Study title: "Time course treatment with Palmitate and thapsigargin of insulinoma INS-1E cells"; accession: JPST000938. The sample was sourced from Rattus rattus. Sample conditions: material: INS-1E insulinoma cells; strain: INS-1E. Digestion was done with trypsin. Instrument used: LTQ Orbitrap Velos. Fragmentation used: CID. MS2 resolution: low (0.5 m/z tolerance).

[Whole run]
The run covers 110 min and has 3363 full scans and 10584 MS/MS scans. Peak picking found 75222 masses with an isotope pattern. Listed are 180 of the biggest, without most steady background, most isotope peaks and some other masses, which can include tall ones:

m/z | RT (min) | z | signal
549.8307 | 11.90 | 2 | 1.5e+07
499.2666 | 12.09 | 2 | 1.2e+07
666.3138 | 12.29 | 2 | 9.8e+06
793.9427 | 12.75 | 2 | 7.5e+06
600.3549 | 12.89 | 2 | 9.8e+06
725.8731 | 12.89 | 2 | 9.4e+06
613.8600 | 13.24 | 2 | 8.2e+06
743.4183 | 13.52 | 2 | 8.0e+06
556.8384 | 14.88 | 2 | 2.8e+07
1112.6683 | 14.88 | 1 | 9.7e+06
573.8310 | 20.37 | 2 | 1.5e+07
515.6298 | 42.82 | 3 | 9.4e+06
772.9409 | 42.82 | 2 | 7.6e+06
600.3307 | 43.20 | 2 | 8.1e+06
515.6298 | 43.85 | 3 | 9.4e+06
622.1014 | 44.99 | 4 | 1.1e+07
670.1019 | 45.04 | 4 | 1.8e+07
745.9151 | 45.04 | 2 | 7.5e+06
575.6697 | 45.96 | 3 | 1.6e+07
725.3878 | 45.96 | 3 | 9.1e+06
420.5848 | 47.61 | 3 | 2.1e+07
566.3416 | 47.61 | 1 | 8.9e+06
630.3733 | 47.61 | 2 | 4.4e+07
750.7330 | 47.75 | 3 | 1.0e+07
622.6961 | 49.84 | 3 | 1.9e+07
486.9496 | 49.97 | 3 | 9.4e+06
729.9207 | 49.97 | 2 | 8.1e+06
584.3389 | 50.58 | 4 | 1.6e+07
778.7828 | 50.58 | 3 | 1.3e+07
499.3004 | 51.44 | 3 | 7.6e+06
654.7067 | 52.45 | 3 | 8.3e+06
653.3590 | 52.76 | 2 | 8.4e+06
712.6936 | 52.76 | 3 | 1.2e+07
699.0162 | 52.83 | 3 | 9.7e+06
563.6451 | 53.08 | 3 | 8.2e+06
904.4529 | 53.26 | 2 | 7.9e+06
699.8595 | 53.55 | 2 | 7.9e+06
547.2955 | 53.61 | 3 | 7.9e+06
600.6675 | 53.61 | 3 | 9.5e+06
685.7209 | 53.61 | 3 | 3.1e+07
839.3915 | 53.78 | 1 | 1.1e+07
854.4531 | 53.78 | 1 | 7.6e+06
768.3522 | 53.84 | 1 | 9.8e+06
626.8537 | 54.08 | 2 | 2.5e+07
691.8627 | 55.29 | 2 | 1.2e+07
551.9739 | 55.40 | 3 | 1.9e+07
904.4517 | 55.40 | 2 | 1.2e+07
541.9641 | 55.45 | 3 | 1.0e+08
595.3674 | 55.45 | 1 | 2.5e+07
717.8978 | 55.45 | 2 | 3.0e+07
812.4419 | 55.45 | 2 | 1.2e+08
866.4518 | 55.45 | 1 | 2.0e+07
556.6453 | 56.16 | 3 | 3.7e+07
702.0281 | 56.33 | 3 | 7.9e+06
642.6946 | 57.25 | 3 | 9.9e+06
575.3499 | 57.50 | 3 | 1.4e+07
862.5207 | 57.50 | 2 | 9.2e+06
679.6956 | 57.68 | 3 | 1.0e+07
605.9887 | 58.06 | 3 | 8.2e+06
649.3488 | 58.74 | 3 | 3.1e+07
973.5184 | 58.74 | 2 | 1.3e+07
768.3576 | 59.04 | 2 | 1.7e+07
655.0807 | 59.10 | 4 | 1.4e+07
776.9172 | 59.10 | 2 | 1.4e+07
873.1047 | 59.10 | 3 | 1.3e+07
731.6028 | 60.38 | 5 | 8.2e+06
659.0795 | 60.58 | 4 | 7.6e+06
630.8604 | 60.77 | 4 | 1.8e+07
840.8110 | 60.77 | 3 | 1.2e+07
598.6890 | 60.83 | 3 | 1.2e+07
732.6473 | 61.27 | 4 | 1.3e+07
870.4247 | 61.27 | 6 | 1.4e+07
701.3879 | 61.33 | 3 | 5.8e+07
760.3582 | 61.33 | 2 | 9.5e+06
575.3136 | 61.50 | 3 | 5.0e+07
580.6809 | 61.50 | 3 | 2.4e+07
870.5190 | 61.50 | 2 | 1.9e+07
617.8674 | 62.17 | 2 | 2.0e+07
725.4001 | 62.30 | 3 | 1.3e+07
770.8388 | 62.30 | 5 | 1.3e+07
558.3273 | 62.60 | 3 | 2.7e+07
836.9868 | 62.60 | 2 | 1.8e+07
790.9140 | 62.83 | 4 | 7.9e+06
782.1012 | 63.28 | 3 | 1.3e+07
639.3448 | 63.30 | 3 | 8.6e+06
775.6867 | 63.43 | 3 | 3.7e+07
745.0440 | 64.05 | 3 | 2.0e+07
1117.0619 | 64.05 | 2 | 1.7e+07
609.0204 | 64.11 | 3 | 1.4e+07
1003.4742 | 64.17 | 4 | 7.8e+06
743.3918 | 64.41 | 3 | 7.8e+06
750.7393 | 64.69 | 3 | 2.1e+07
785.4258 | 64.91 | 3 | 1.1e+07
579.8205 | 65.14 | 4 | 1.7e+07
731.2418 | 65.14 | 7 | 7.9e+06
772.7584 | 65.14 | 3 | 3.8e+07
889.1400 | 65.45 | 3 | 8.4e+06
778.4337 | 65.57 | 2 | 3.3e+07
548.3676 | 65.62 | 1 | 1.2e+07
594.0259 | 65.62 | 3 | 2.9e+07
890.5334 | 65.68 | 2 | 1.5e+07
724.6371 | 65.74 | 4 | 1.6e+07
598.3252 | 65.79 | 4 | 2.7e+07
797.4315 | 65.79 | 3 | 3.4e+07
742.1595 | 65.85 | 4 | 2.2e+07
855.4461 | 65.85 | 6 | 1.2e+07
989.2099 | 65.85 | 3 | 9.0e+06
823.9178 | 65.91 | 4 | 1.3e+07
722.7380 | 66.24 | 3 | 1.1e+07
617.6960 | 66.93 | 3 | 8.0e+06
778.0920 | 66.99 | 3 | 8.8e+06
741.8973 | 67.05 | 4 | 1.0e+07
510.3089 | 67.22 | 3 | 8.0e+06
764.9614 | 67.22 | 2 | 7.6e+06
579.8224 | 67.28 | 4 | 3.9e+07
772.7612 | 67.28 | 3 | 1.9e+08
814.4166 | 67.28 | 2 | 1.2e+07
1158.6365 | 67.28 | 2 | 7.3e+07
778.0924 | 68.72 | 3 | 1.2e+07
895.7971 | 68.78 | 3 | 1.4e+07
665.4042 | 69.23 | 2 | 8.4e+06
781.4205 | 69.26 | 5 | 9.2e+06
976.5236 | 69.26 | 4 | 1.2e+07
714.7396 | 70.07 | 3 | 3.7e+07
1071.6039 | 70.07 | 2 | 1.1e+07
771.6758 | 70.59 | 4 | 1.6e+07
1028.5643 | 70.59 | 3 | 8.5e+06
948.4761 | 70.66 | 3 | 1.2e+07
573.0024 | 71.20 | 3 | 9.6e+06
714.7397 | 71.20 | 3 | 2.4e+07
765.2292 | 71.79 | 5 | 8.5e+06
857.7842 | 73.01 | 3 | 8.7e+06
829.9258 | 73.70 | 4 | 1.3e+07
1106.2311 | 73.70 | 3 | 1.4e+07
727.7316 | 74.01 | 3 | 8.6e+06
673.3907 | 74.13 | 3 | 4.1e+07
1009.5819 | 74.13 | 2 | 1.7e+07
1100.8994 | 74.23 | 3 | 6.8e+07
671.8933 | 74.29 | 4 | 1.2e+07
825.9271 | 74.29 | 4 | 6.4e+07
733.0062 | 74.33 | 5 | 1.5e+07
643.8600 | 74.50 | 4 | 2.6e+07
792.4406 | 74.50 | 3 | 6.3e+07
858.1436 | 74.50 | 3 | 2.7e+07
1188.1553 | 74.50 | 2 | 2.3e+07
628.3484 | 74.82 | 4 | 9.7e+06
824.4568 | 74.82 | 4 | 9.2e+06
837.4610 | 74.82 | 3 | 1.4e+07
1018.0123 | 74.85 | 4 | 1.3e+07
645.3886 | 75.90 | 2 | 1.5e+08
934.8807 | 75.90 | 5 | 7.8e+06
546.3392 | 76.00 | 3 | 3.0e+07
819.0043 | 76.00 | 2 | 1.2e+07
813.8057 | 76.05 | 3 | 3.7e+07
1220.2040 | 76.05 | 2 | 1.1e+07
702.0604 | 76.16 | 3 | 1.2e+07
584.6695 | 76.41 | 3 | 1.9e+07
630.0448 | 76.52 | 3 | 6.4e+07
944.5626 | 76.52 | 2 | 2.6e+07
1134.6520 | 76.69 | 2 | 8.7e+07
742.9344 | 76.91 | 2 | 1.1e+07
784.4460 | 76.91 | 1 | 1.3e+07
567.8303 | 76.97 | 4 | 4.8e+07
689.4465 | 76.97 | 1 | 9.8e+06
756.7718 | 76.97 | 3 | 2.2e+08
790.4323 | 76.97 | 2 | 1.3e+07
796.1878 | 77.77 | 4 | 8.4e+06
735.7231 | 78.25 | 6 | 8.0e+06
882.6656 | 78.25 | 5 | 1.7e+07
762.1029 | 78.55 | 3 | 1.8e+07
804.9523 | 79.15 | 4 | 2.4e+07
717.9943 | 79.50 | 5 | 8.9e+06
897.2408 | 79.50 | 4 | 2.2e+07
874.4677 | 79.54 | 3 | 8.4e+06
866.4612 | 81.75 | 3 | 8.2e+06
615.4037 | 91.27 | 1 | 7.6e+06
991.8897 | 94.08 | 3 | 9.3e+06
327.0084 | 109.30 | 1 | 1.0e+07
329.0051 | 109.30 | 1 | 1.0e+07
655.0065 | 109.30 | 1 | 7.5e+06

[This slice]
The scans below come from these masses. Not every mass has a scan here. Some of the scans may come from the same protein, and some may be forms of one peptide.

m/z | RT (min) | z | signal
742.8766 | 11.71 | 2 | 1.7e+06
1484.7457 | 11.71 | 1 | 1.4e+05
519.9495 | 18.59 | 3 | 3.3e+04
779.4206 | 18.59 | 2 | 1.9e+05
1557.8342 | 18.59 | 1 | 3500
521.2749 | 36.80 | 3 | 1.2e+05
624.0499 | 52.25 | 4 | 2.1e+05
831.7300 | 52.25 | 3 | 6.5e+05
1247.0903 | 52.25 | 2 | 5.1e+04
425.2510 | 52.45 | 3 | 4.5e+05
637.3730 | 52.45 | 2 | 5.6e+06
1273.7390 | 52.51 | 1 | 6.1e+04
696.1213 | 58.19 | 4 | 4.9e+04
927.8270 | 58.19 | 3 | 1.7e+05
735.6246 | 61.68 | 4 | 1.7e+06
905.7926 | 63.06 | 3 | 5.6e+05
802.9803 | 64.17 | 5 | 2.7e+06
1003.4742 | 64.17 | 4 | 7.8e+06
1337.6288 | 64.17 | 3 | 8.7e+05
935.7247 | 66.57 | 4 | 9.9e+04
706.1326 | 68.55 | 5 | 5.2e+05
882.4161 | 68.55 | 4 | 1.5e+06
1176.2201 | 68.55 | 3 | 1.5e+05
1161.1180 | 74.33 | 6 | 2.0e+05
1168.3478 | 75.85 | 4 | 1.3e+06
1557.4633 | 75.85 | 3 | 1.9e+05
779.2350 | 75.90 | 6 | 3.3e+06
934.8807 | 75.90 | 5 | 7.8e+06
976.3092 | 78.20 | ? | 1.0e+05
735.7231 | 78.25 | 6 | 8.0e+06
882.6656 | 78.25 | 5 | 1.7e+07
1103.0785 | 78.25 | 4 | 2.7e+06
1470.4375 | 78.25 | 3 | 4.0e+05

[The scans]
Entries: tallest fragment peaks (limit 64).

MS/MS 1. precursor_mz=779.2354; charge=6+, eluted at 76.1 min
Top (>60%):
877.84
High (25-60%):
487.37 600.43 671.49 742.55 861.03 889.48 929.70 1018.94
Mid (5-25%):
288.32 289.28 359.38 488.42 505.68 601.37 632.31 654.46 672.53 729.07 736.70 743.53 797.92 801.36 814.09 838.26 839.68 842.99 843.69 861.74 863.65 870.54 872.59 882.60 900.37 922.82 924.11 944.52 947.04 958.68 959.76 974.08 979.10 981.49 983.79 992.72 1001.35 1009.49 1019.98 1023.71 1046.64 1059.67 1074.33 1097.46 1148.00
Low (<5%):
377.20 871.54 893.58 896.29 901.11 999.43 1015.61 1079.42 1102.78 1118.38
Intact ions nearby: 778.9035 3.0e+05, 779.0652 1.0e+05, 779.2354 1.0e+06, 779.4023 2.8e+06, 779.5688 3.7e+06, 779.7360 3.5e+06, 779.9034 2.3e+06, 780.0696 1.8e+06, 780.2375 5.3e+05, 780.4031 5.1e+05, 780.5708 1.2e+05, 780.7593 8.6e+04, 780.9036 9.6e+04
Peak assignments:
y2	288.32
y3	359.38
y4	487.37
y5	600.43
y6	671.49
y7	742.55
y9	958.68
y19++	983.79
b9++	814.09
b10++	870.54
y6-NH3	654.46
y4 isotope	488.42
y5 isotope	601.37
y6 isotope	672.53
y7 isotope	743.53
y9 isotope	959.76
Candidate: [+304.2054]-NM[+15.9949]K[+304.2054]LADDVDLEQVANETHGHVGADLAALC[+57.0215]SEAALQAIR
Match confidence: 0.90

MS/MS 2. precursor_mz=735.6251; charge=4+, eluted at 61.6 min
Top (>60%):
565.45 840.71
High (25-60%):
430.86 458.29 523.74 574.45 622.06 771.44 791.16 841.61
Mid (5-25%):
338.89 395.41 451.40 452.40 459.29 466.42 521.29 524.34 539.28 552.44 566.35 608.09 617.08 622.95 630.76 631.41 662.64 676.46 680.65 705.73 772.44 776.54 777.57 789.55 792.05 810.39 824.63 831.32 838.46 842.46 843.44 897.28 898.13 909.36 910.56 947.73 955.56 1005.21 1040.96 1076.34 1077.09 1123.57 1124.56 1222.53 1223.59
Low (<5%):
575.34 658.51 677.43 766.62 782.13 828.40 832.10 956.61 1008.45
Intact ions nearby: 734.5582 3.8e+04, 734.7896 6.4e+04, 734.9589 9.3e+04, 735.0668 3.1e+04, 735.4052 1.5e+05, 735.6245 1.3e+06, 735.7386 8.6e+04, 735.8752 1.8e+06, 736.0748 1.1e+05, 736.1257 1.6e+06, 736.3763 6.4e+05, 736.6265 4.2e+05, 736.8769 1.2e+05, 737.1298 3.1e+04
Peak assignments:
y4	458.29
y7	771.44
y9	955.56
y13+++	451.40
y16++	791.16
y17++	840.71
y18++	897.28
y19++	947.73
y20++	1005.21
b1	452.40
b2	539.28
b3++	338.89
b4	789.55
b4++	395.41
b5++	430.86
b6++	466.42
b7++	523.74
b8++	574.45
b10++	680.65
b12++	766.62
b2-H2O	521.29
b3-H2O	658.51
b3 or y13++	676.46
y22++ or b19-H2O++	1076.34
y4 isotope	459.29
y7 isotope	772.44
y9 isotope	956.61
Candidate: [+304.2054]-FSHLAADTIVN[+0.9840]GGATSHLAPTDPADR
Match confidence: 0.85
Other candidates: something unlisted (0.15)

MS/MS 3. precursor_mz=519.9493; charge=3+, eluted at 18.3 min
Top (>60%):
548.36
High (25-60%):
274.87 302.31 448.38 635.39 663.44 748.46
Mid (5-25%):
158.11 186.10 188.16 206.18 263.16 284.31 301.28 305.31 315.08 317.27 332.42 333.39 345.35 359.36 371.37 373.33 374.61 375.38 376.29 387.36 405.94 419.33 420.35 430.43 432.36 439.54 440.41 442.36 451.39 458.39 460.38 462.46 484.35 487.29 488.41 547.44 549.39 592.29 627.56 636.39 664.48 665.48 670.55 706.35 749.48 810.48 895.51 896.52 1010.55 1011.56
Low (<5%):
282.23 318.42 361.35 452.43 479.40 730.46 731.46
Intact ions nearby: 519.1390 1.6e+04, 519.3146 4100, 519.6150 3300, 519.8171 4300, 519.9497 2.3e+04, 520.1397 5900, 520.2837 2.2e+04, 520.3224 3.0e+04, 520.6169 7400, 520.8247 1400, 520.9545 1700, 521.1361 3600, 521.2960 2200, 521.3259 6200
Peak assignments:
y1	451.39
y2	548.36
y2++	274.87
y3	663.44
y3++	332.42
y4	810.48
y4++	405.94
y5++	462.46
b1	419.33
b3	635.39
b4	748.46
b4++	374.61
b5	895.51
b5++	448.38
b6	1010.55
b2-H2O	488.41
b4-H2O	730.46
b4-NH3	731.46
b1 isotope	420.35
y1 isotope	452.43
y2 isotope	549.39
b3 isotope	636.39
y3 isotope	664.48
b4 isotope	749.48
b5 isotope	896.52
b6 isotope	1011.56
Candidate: [+304.2054]-NSELM[+15.9949]DPK[+304.2054]
Match confidence: 0.99

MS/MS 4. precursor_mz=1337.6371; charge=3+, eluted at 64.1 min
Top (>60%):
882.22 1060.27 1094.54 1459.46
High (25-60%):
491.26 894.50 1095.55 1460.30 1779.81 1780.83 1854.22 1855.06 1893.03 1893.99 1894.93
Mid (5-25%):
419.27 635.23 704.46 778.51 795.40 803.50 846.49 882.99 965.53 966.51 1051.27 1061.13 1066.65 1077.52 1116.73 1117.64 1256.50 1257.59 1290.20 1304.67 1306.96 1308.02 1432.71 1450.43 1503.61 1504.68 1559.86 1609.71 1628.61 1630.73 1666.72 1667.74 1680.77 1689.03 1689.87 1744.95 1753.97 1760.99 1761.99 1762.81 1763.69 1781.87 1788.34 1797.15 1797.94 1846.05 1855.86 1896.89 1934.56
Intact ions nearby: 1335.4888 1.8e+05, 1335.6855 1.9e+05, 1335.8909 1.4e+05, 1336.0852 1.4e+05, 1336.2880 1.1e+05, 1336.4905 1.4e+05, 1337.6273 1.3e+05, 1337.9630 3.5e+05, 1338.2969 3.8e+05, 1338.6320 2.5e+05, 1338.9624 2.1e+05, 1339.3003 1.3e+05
Peak assignments:
y3	491.26
y14	1762.81
y14++	882.22
y18++	1060.27
y19++	1116.73
y22++	1290.20
y25++	1459.46
y29++	1689.03
y31++	1797.15
b1	419.27
b3	635.23
b4	795.40
b5	894.50
b6	965.53
b7	1094.54
b9	1304.67
b10	1432.71
b12	1666.72
b13	1779.81
b14	1893.03
b29++	1760.99
y25-H2O++	1450.43
b7-NH3	1077.52
b13-H2O	1761.99
b6 isotope	966.51
b7 isotope	1095.55
b12 isotope	1667.74
y14 isotope	1763.69
b13 isotope	1780.83
b14 isotope	1893.99
Candidate: [+304.2054]-NSEC[+57.0215]VAEPIQAYIIPSGDAHQSEYIAPC[+57.0215]DC[+57.0215]RR
Match confidence: 0.90

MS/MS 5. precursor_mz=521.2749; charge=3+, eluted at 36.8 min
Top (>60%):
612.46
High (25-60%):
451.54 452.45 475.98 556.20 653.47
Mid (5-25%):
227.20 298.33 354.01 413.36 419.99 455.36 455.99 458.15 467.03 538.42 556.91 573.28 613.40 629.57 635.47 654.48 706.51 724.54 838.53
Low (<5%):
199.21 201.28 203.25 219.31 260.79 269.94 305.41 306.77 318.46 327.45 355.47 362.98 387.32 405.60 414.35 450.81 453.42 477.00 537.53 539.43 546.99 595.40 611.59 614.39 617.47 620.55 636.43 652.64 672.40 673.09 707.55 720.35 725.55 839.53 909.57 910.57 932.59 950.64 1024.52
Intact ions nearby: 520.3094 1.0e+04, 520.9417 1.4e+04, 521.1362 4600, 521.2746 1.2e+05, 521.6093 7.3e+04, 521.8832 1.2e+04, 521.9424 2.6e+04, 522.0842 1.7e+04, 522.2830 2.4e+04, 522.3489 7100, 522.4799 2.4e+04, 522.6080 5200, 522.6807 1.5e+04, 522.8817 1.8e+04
Peak assignments:
y1	451.54
y2	538.42
y2++	269.94
y3	653.47
y4	724.54
y4++	362.98
y6	950.64
y6++	475.98
b1	452.45
b2	612.46
b4	838.53
b4++	419.99
b5	909.57
b5++	455.36
b6	1024.52
y3-H2O	635.47
y4-H2O	706.51
y6-H2O	932.59
y6-H2O++	467.03
y7++ or b7++	556.20
b1 isotope	453.42
y2 isotope	539.43
b2 isotope	613.40
y3 isotope	654.48
y4 isotope	725.55
b4 isotope	839.53
b5 isotope	910.57
Candidate: [+304.2054]-FC[+57.0215]PEADSK[+304.2054]
Match confidence: 0.99

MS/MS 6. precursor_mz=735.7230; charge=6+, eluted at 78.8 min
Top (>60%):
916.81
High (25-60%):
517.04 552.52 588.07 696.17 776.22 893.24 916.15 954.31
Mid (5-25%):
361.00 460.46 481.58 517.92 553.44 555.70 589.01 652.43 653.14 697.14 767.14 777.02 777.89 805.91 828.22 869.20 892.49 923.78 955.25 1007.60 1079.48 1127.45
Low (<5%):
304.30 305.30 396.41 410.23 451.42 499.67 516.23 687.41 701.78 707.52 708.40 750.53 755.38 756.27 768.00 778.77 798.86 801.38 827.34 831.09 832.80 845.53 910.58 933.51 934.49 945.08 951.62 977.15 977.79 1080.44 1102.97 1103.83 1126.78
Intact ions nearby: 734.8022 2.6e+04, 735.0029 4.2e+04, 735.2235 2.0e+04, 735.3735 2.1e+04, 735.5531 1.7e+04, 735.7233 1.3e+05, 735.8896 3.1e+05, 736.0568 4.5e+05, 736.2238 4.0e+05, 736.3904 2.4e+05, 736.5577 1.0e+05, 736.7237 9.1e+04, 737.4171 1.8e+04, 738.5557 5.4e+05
Peak assignments:
y1	451.42
y5++	460.46
y6++	517.04
y7	1103.83
y7++	552.52
y8++	588.07
y10++	696.17
y11++	776.22
b6	933.51
b22+++	869.20
b24+++	916.15
b25+++	954.31
b26+++	1007.60
y9++ or b9++	652.43
b23+++ or y23-H2O+++	892.49
b6 isotope	934.49
Candidate: [+304.2054]-LADDVDLEQVANETHGHVGADLAALC[+57.0215]SEAALQAIRK[+304.2054]
Match confidence: 0.98

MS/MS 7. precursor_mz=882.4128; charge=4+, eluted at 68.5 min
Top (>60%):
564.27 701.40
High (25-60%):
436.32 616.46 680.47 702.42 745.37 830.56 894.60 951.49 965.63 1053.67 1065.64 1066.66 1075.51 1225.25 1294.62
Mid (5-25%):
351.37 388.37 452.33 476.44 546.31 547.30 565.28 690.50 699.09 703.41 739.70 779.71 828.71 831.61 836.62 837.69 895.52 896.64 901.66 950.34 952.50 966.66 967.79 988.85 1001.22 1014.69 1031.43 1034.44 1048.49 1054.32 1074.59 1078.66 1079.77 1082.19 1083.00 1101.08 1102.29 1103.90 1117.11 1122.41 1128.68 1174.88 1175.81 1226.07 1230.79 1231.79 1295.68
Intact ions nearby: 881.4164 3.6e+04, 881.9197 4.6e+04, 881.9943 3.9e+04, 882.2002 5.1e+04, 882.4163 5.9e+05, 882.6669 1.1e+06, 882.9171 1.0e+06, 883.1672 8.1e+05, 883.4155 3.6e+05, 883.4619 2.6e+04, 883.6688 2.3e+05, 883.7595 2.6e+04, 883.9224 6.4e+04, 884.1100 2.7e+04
Peak assignments:
y3	436.32
y4	564.27
y5	701.40
y5++	351.37
y7	951.49
y7++	476.44
y8	1065.64
y10++	699.09
y12++	836.62
y14++	1117.11
y14+++	745.37
y16++	1225.25
b1	452.33
b3	680.47
b5	894.60
b6	965.63
b7	1078.66
b15++	1231.79
y4-H2O	546.31
y8-NH3	1048.49
y4 isotope	565.28
y5 isotope	702.42
b5 isotope	895.52
y7 isotope	952.50
b6 isotope	966.66
y8 isotope	1066.66
b7 isotope	1079.77
Candidate: [+304.2054]-M[+15.9949]IDVDALTDK[+304.2054]EC[+57.0215]DW[+31.9898]LNSYHQTC[+57.0215]R
Match confidence: 0.85
Other candidates: something unlisted (0.15)

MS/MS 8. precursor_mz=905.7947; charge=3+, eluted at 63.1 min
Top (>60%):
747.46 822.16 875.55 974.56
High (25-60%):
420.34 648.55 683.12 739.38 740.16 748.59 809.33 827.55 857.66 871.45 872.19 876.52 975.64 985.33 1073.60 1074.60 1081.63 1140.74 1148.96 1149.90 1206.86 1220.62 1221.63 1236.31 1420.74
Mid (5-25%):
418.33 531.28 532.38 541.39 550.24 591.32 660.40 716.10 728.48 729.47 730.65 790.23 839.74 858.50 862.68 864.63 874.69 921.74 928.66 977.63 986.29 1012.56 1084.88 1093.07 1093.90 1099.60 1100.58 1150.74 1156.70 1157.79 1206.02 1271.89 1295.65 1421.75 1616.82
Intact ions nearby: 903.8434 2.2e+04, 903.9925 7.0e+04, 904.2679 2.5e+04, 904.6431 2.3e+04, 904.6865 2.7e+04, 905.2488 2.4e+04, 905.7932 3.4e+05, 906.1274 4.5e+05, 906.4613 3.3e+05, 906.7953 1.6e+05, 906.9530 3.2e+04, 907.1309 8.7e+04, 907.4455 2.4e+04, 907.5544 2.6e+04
Peak assignments:
y4	418.33
y5	531.28
y6	660.40
y7	747.46
y8	875.55
y9	974.56
y10	1073.60
y11	1220.62
y13	1420.74
y15	1616.82
y15++	809.33
y22++	1148.96
b1	420.34
b3	591.32
b4	728.48
b5	827.55
b7	1012.56
b8	1099.60
b10	1295.65
b10++	648.55
b13++	822.16
b14++	871.45
b16++	985.33
b18++	1093.07
b19++	1149.90
b8-H2O	1081.63
b11-H2O++	683.12
b14-H2O++	862.68
b19-H2O++	1140.74
y8 isotope	876.52
y9 isotope	975.64
y10 isotope	1074.60
b8 isotope	1100.58
y11 isotope	1221.63
y13 isotope	1421.75
Candidate: [+304.2054]-N[+0.9840]GNHVANSPVSIM[+15.9949]VVQSEIGDAR
Match confidence: 0.90
Other candidates: [+304.2054]-NGN[+0.9840]HVANSPVSIM[+15.9949]VVQSEIGDAR (0.05)

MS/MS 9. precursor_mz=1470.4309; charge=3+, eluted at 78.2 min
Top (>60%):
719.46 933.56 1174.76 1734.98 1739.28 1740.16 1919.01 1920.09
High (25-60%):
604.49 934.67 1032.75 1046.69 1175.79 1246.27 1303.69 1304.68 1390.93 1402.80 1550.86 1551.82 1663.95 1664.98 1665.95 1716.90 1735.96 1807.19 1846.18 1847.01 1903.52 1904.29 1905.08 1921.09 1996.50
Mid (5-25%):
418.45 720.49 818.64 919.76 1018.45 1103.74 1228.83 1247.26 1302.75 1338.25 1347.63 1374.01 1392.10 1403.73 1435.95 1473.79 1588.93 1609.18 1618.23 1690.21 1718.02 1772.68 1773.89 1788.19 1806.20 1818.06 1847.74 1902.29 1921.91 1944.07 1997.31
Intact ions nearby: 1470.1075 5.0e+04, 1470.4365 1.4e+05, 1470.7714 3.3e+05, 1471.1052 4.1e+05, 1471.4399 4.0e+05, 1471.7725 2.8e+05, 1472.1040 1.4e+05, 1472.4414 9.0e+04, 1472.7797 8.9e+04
Peak assignments:
y3	720.49
y5	919.76
y6	1032.75
y7	1103.74
y8	1174.76
y10	1390.93
y11	1550.86
y12	1663.95
y13	1734.98
y14	1806.20
y15	1919.01
y23++	1347.63
y30++	1739.28
y32++	1846.18
y33++	1903.52
y35++	1996.50
b1	418.45
b3	604.49
b4	719.46
b6	933.56
b7	1046.69
b9	1303.69
b10	1402.80
b11	1473.79
b13	1716.90
b14	1818.06
b21++	1246.27
b22++	1302.75
b24++	1374.01
b34++	1902.29
b23++ or y23-H2O++	1338.25
b28++ or y28++	1618.23
b6 isotope	934.67
y8 isotope	1175.79
b9 isotope	1304.68
y10 isotope	1392.10
b10 isotope	1403.73
y11 isotope	1551.82
y12 isotope	1664.98
y13 isotope	1735.96
y14 isotope	1807.19
y15 isotope	1920.09
Candidate: [+304.2054]-LADDVDLEQVANETHGHVGADLAALC[+57.0215]SEAALQAIRK[+304.2054]
Match confidence: 0.99

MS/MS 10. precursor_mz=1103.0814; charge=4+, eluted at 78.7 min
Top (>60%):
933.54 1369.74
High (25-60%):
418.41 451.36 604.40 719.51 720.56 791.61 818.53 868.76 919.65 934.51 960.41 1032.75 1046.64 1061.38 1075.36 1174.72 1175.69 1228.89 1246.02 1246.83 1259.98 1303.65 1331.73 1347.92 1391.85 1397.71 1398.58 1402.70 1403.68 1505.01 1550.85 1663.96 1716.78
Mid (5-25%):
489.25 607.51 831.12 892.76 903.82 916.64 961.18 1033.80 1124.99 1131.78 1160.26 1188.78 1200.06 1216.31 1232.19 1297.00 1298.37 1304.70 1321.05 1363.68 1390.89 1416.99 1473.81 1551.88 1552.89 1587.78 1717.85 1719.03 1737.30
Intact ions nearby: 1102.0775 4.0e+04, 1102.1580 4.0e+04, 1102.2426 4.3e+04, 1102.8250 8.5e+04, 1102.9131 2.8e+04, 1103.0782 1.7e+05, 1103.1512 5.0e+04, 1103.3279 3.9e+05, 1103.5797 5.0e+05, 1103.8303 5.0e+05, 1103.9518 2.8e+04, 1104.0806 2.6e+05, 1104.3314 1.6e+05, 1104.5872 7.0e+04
The same neutral mass as scan 9, in a different charge state and at about the same time. Recurring here: scan 9's b21++, y3, y5, y6, y8, y10, y11 and y12.
Peak assignments:
y1	451.36
y2	607.51
y3	720.56
y4	791.61
y5	919.65
y6	1032.75
y8	1174.72
y10	1390.89
y11	1550.85
y12	1663.96
y14++	903.82
y15++	960.41
y20++	1200.06
y22++	1297.00
y35+++	1331.73
b1	418.41
b2	489.25
b3	604.40
b4	719.51
b5	818.53
b6	933.54
b7	1046.64
b8	1175.69
b9	1303.65
b10	1402.70
b11	1473.81
b12	1587.78
b13	1716.78
b17++	1075.36
b18++	1124.99
b20++	1188.78
b21++	1246.02
b23+++ or y23-H2O+++	892.76
b6 isotope	934.51
y6 isotope	1033.80
b9 isotope	1304.70
b10 isotope	1403.68
y11 isotope	1551.88
b13 isotope	1717.85
Candidate: [+304.2054]-LADDVDLEQVANETHGHVGADLAALC[+57.0215]SEAALQAIRK[+304.2054]
Match confidence: 0.99

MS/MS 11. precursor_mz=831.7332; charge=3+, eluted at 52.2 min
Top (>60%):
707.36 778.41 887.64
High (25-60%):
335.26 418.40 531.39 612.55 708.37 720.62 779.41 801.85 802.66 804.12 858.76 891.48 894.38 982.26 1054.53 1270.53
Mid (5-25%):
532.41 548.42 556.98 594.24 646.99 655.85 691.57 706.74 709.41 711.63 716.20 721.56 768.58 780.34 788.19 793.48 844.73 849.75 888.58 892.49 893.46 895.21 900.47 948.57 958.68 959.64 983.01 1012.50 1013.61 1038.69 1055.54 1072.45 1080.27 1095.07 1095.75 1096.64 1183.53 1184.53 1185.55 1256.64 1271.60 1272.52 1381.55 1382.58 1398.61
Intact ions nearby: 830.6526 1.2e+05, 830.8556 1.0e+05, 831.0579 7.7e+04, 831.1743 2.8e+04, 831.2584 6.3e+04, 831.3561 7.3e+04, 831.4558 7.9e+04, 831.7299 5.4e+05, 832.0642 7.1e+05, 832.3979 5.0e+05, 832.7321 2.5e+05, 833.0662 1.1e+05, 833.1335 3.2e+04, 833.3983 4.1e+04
Peak assignments:
y2	335.26
y5	707.36
y6	778.41
y7	891.48
y8	1054.53
y9	1183.53
y10	1270.53
y11	1398.61
y12++	768.58
y13++	804.12
y17++	982.26
y18++	1038.69
b1	418.40
b2	531.39
b6	887.64
b7	958.68
b8	1095.75
b8++	548.42
b9++	612.55
b10++	655.85
b11++	720.62
b12++	801.85
b13++	858.76
b14++	894.38
b17++	1080.27
b10-H2O++	646.99
b11-H2O++	711.63
b13-H2O++	849.75
b2 isotope	532.41
y5 isotope	708.37
y6 isotope	779.41
b6 isotope	888.58
y7 isotope	892.49
b7 isotope	959.64
y8 isotope	1055.54
b8 isotope	1096.64
y9 isotope	1184.53
y10 isotope	1271.60
Candidate: [+304.2054]-IIPSGDAHQSEYIAPC[+57.0215]DC[+57.0215]R
Match confidence: 0.99

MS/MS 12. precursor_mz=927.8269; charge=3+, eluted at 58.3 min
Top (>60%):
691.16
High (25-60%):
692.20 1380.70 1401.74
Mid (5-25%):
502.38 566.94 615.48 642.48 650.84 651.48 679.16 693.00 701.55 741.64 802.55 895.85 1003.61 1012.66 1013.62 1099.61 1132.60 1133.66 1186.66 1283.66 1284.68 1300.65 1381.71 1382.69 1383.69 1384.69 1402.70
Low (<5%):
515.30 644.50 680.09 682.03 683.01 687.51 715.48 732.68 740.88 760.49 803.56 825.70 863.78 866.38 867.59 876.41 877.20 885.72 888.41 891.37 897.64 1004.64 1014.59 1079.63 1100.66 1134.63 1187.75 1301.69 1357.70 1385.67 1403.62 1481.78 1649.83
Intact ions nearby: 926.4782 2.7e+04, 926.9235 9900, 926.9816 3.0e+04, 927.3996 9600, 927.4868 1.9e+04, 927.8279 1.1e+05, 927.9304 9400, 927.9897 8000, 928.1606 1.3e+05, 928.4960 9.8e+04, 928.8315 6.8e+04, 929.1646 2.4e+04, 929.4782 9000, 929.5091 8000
Peak assignments:
y5	644.50
y6	715.48
y7	802.55
y9	1012.66
y10	1099.61
y11	1186.66
y12	1283.66
y12++	642.48
y13	1380.70
y13++	691.16
y14	1481.78
y16	1649.83
y16++	825.70
b4	760.49
b5	888.41
b6	1003.61
b6++	502.38
b7	1132.60
b7++	566.94
b8++	615.48
b9	1300.65
b9++	650.84
b10	1401.74
b10++	701.55
b10-H2O	1383.69
b14-H2O++	876.41
y7 isotope	803.56
b6 isotope	1004.64
y9 isotope	1013.62
y10 isotope	1100.66
b7 isotope	1133.66
y11 isotope	1187.75
y12 isotope	1284.68
b9 isotope	1301.69
y13 isotope	1381.71
b10 isotope	1402.70
Candidate: [+304.2054]-ARVEQDEPATPPSSPLSAEQLVR
Match confidence: 0.99

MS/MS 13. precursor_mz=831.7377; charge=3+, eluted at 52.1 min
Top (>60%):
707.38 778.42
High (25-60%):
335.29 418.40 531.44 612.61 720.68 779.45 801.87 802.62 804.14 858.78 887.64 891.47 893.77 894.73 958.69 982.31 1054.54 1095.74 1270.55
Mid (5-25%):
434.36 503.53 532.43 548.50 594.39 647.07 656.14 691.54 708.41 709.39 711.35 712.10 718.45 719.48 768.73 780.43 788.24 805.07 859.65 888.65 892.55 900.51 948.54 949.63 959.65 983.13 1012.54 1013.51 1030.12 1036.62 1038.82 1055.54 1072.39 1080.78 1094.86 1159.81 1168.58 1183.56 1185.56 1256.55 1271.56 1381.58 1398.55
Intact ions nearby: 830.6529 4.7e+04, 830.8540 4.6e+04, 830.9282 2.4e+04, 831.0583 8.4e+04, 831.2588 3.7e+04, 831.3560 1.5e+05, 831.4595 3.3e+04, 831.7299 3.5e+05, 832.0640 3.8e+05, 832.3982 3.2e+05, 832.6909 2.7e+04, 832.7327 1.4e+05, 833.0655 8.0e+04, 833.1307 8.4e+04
The same precursor as scan 11 and at about the same time. Shared peaks include that scan's y8, y9, y10, y11, y12++, y13++, y17++ and y18++.
Peak assignments:
y2	335.29
y5	707.38
y6	778.42
y7	891.47
y8	1054.54
y9	1183.56
y10	1270.55
y11	1398.55
y12++	768.73
y13++	804.14
y17++	982.31
y18++	1038.82
b1	418.40
b2	531.44
b6	887.64
b7	958.69
b8	1095.74
b8++	548.50
b9++	612.61
b10++	656.14
b11++	720.68
b12++	801.87
b13++	858.78
y8-H2O	1036.62
b10-H2O++	647.07
a2	503.53
b2 isotope	532.43
y5 isotope	708.41
y6 isotope	779.45
b6 isotope	888.65
y7 isotope	892.55
b7 isotope	959.65
y8 isotope	1055.54
y10 isotope	1271.56
Candidate: [+304.2054]-IIPSGDAHQSEYIAPC[+57.0215]DC[+57.0215]R
Match confidence: 0.90

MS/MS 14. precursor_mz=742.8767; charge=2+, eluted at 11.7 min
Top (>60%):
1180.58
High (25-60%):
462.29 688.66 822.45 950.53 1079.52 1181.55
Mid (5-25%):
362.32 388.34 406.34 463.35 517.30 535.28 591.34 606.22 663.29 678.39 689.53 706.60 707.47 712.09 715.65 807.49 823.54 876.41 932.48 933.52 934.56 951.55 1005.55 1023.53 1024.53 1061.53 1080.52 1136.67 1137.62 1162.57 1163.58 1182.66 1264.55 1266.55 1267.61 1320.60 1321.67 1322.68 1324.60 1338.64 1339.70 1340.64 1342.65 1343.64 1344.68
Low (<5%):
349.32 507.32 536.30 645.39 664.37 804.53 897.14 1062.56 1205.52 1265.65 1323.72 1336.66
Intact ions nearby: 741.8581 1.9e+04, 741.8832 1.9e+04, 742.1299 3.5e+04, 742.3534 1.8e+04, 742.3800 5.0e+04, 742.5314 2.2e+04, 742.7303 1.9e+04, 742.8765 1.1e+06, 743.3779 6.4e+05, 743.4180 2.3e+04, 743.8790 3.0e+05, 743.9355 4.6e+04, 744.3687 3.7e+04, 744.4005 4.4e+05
Peak assignments:
y3	349.32
y4	462.29
y5	591.34
y6	678.39
y8	822.45
y9	950.53
y10	1079.52
b1	406.34
b2	535.28
b3	663.29
b5	807.49
b7	1023.53
b8	1136.67
y9-H2O	932.48
y9-NH3	933.52
y10-H2O	1061.53
b2-H2O	517.30
b3-H2O	645.39
b6-H2O	876.41
b7-H2O	1005.55
a2	507.32
y4 isotope	463.35
b2 isotope	536.30
b3 isotope	664.37
y8 isotope	823.54
y9-NH3 isotope	934.56
y9 isotope	951.55
b7 isotope	1024.53
y10 isotope	1080.52
b8 isotope	1137.62
Candidate: [+304.2054]-TEQSGSELSSR
Match confidence: 0.99

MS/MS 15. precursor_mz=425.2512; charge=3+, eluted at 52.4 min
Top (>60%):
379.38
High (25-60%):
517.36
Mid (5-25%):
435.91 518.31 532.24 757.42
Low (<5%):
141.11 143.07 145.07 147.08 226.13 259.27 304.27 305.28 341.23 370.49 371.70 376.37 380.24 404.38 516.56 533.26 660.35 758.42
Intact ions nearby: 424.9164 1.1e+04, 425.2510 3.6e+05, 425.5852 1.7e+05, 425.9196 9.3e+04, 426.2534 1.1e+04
Peak assignments:
y2	304.27
y4	532.24
y5	660.35
y6	757.42
y6++	379.38
y7++	435.91
b2	517.36
b2++	259.27
a1	376.37
b2 isotope	518.31
y4 isotope	533.26
y6 isotope	758.42
Candidate: [+304.2054]-VLPQDLER
Match confidence: 0.99

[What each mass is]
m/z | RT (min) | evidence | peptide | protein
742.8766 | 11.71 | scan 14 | [+304.2054]-TEQSGSELSSR | Hip1r
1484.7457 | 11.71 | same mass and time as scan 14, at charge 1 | [+304.2054]-TEQSGSELSSR | Hip1r
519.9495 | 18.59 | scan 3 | [+304.2054]-NSELM[+15.9949]DPK[+304.2054] | Glg1
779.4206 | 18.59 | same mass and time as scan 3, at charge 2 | [+304.2054]-NSELM[+15.9949]DPK[+304.2054] | Glg1
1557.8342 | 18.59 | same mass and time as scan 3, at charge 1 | [+304.2054]-NSELM[+15.9949]DPK[+304.2054] | Glg1
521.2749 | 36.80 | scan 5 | [+304.2054]-FC[+57.0215]PEADSK[+304.2054] | Glg1
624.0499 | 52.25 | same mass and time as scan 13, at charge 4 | [+304.2054]-IIPSGDAHQSEYIAPC[+57.0215]DC[+57.0215]R | Xpnpep1
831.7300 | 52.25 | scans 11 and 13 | [+304.2054]-IIPSGDAHQSEYIAPC[+57.0215]DC[+57.0215]R | Xpnpep1
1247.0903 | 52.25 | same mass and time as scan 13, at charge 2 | [+304.2054]-IIPSGDAHQSEYIAPC[+57.0215]DC[+57.0215]R | Xpnpep1
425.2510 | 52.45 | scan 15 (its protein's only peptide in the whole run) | [+304.2054]-VLPQDLER | Surf6 (rests on one peptide)
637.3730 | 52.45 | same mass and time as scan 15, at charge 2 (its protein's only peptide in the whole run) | [+304.2054]-VLPQDLER | Surf6 (rests on one peptide)
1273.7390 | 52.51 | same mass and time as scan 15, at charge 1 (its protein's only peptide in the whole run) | [+304.2054]-VLPQDLER | Surf6 (rests on one peptide)
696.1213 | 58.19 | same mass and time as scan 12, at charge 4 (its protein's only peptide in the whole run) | [+304.2054]-ARVEQDEPATPPSSPLSAEQLVR | Ung (rests on one peptide)
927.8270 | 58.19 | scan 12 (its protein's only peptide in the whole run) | [+304.2054]-ARVEQDEPATPPSSPLSAEQLVR | Ung (rests on one peptide)
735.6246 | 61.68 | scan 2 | [+304.2054]-FSHLAADTIVN[+0.9840]GGATSHLAPTDPADR | Hip1r
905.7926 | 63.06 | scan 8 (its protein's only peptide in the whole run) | [+304.2054]-N[+0.9840]GNHVANSPVSIM[+15.9949]VVQSEIGDAR (site uncertain) | Flnb (rests on one peptide)
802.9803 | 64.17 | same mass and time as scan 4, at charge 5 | [+304.2054]-NSEC[+57.0215]VAEPIQAYIIPSGDAHQSEYIAPC[+57.0215]DC[+57.0215]RR | Xpnpep1
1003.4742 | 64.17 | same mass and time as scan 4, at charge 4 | [+304.2054]-NSEC[+57.0215]VAEPIQAYIIPSGDAHQSEYIAPC[+57.0215]DC[+57.0215]RR | Xpnpep1
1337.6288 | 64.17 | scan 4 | [+304.2054]-NSEC[+57.0215]VAEPIQAYIIPSGDAHQSEYIAPC[+57.0215]DC[+57.0215]RR | Xpnpep1
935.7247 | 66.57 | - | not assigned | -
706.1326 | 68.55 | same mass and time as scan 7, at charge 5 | [+304.2054]-M[+15.9949]IDVDALTDK[+304.2054]EC[+57.0215]DW[+31.9898]LNSYHQTC[+57.0215]R | Xpnpep1
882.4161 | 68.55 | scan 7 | [+304.2054]-M[+15.9949]IDVDALTDK[+304.2054]EC[+57.0215]DW[+31.9898]LNSYHQTC[+57.0215]R | Xpnpep1
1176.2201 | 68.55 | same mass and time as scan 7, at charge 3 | [+304.2054]-M[+15.9949]IDVDALTDK[+304.2054]EC[+57.0215]DW[+31.9898]LNSYHQTC[+57.0215]R | Xpnpep1
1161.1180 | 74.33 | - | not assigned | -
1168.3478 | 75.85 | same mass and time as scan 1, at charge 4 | [+304.2054]-NM[+15.9949]K[+304.2054]LADDVDLEQVANETHGHVGADLAALC[+57.0215]SEAALQAIR | Vcp
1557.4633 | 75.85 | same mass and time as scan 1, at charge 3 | [+304.2054]-NM[+15.9949]K[+304.2054]LADDVDLEQVANETHGHVGADLAALC[+57.0215]SEAALQAIR | Vcp
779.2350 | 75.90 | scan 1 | [+304.2054]-NM[+15.9949]K[+304.2054]LADDVDLEQVANETHGHVGADLAALC[+57.0215]SEAALQAIR | Vcp
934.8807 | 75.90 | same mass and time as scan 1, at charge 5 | [+304.2054]-NM[+15.9949]K[+304.2054]LADDVDLEQVANETHGHVGADLAALC[+57.0215]SEAALQAIR | Vcp
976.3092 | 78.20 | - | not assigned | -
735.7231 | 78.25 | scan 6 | [+304.2054]-LADDVDLEQVANETHGHVGADLAALC[+57.0215]SEAALQAIRK[+304.2054] | Vcp
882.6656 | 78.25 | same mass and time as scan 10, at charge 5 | [+304.2054]-LADDVDLEQVANETHGHVGADLAALC[+57.0215]SEAALQAIRK[+304.2054] | Vcp
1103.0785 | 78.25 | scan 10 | [+304.2054]-LADDVDLEQVANETHGHVGADLAALC[+57.0215]SEAALQAIRK[+304.2054] | Vcp
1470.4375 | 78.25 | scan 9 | [+304.2054]-LADDVDLEQVANETHGHVGADLAALC[+57.0215]SEAALQAIRK[+304.2054] | Vcp

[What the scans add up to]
- Scans 1, 6, 9 and 10: 2 peptides of Transitional endoplasmic reticulum ATPase (Vcp, P46462, Rattus norvegicus). These scans cover residues 387-425 of its 806 residues.
- Scans 2 and 14: 2 peptides of Huntingtin-interacting protein 1-related protein (Hip1r, Q99PW9, Rattus norvegicus). These scans cover residues 550-560 and 706-731 of its 1079 residues.
- Scans 3 and 5: 2 peptides of Golgi apparatus protein 1 (Glg1, Q62638, Rattus norvegicus). These scans cover residues 883-890 and 901-908 of its 1171 residues.
- Scans 4, 7, 11 and 13: 3 peptides of Xaa-Pro aminopeptidase 1 (Xpnpep1, O54975, Rattus norvegicus). These scans cover residues 19-50 and 571-593 of its 623 residues.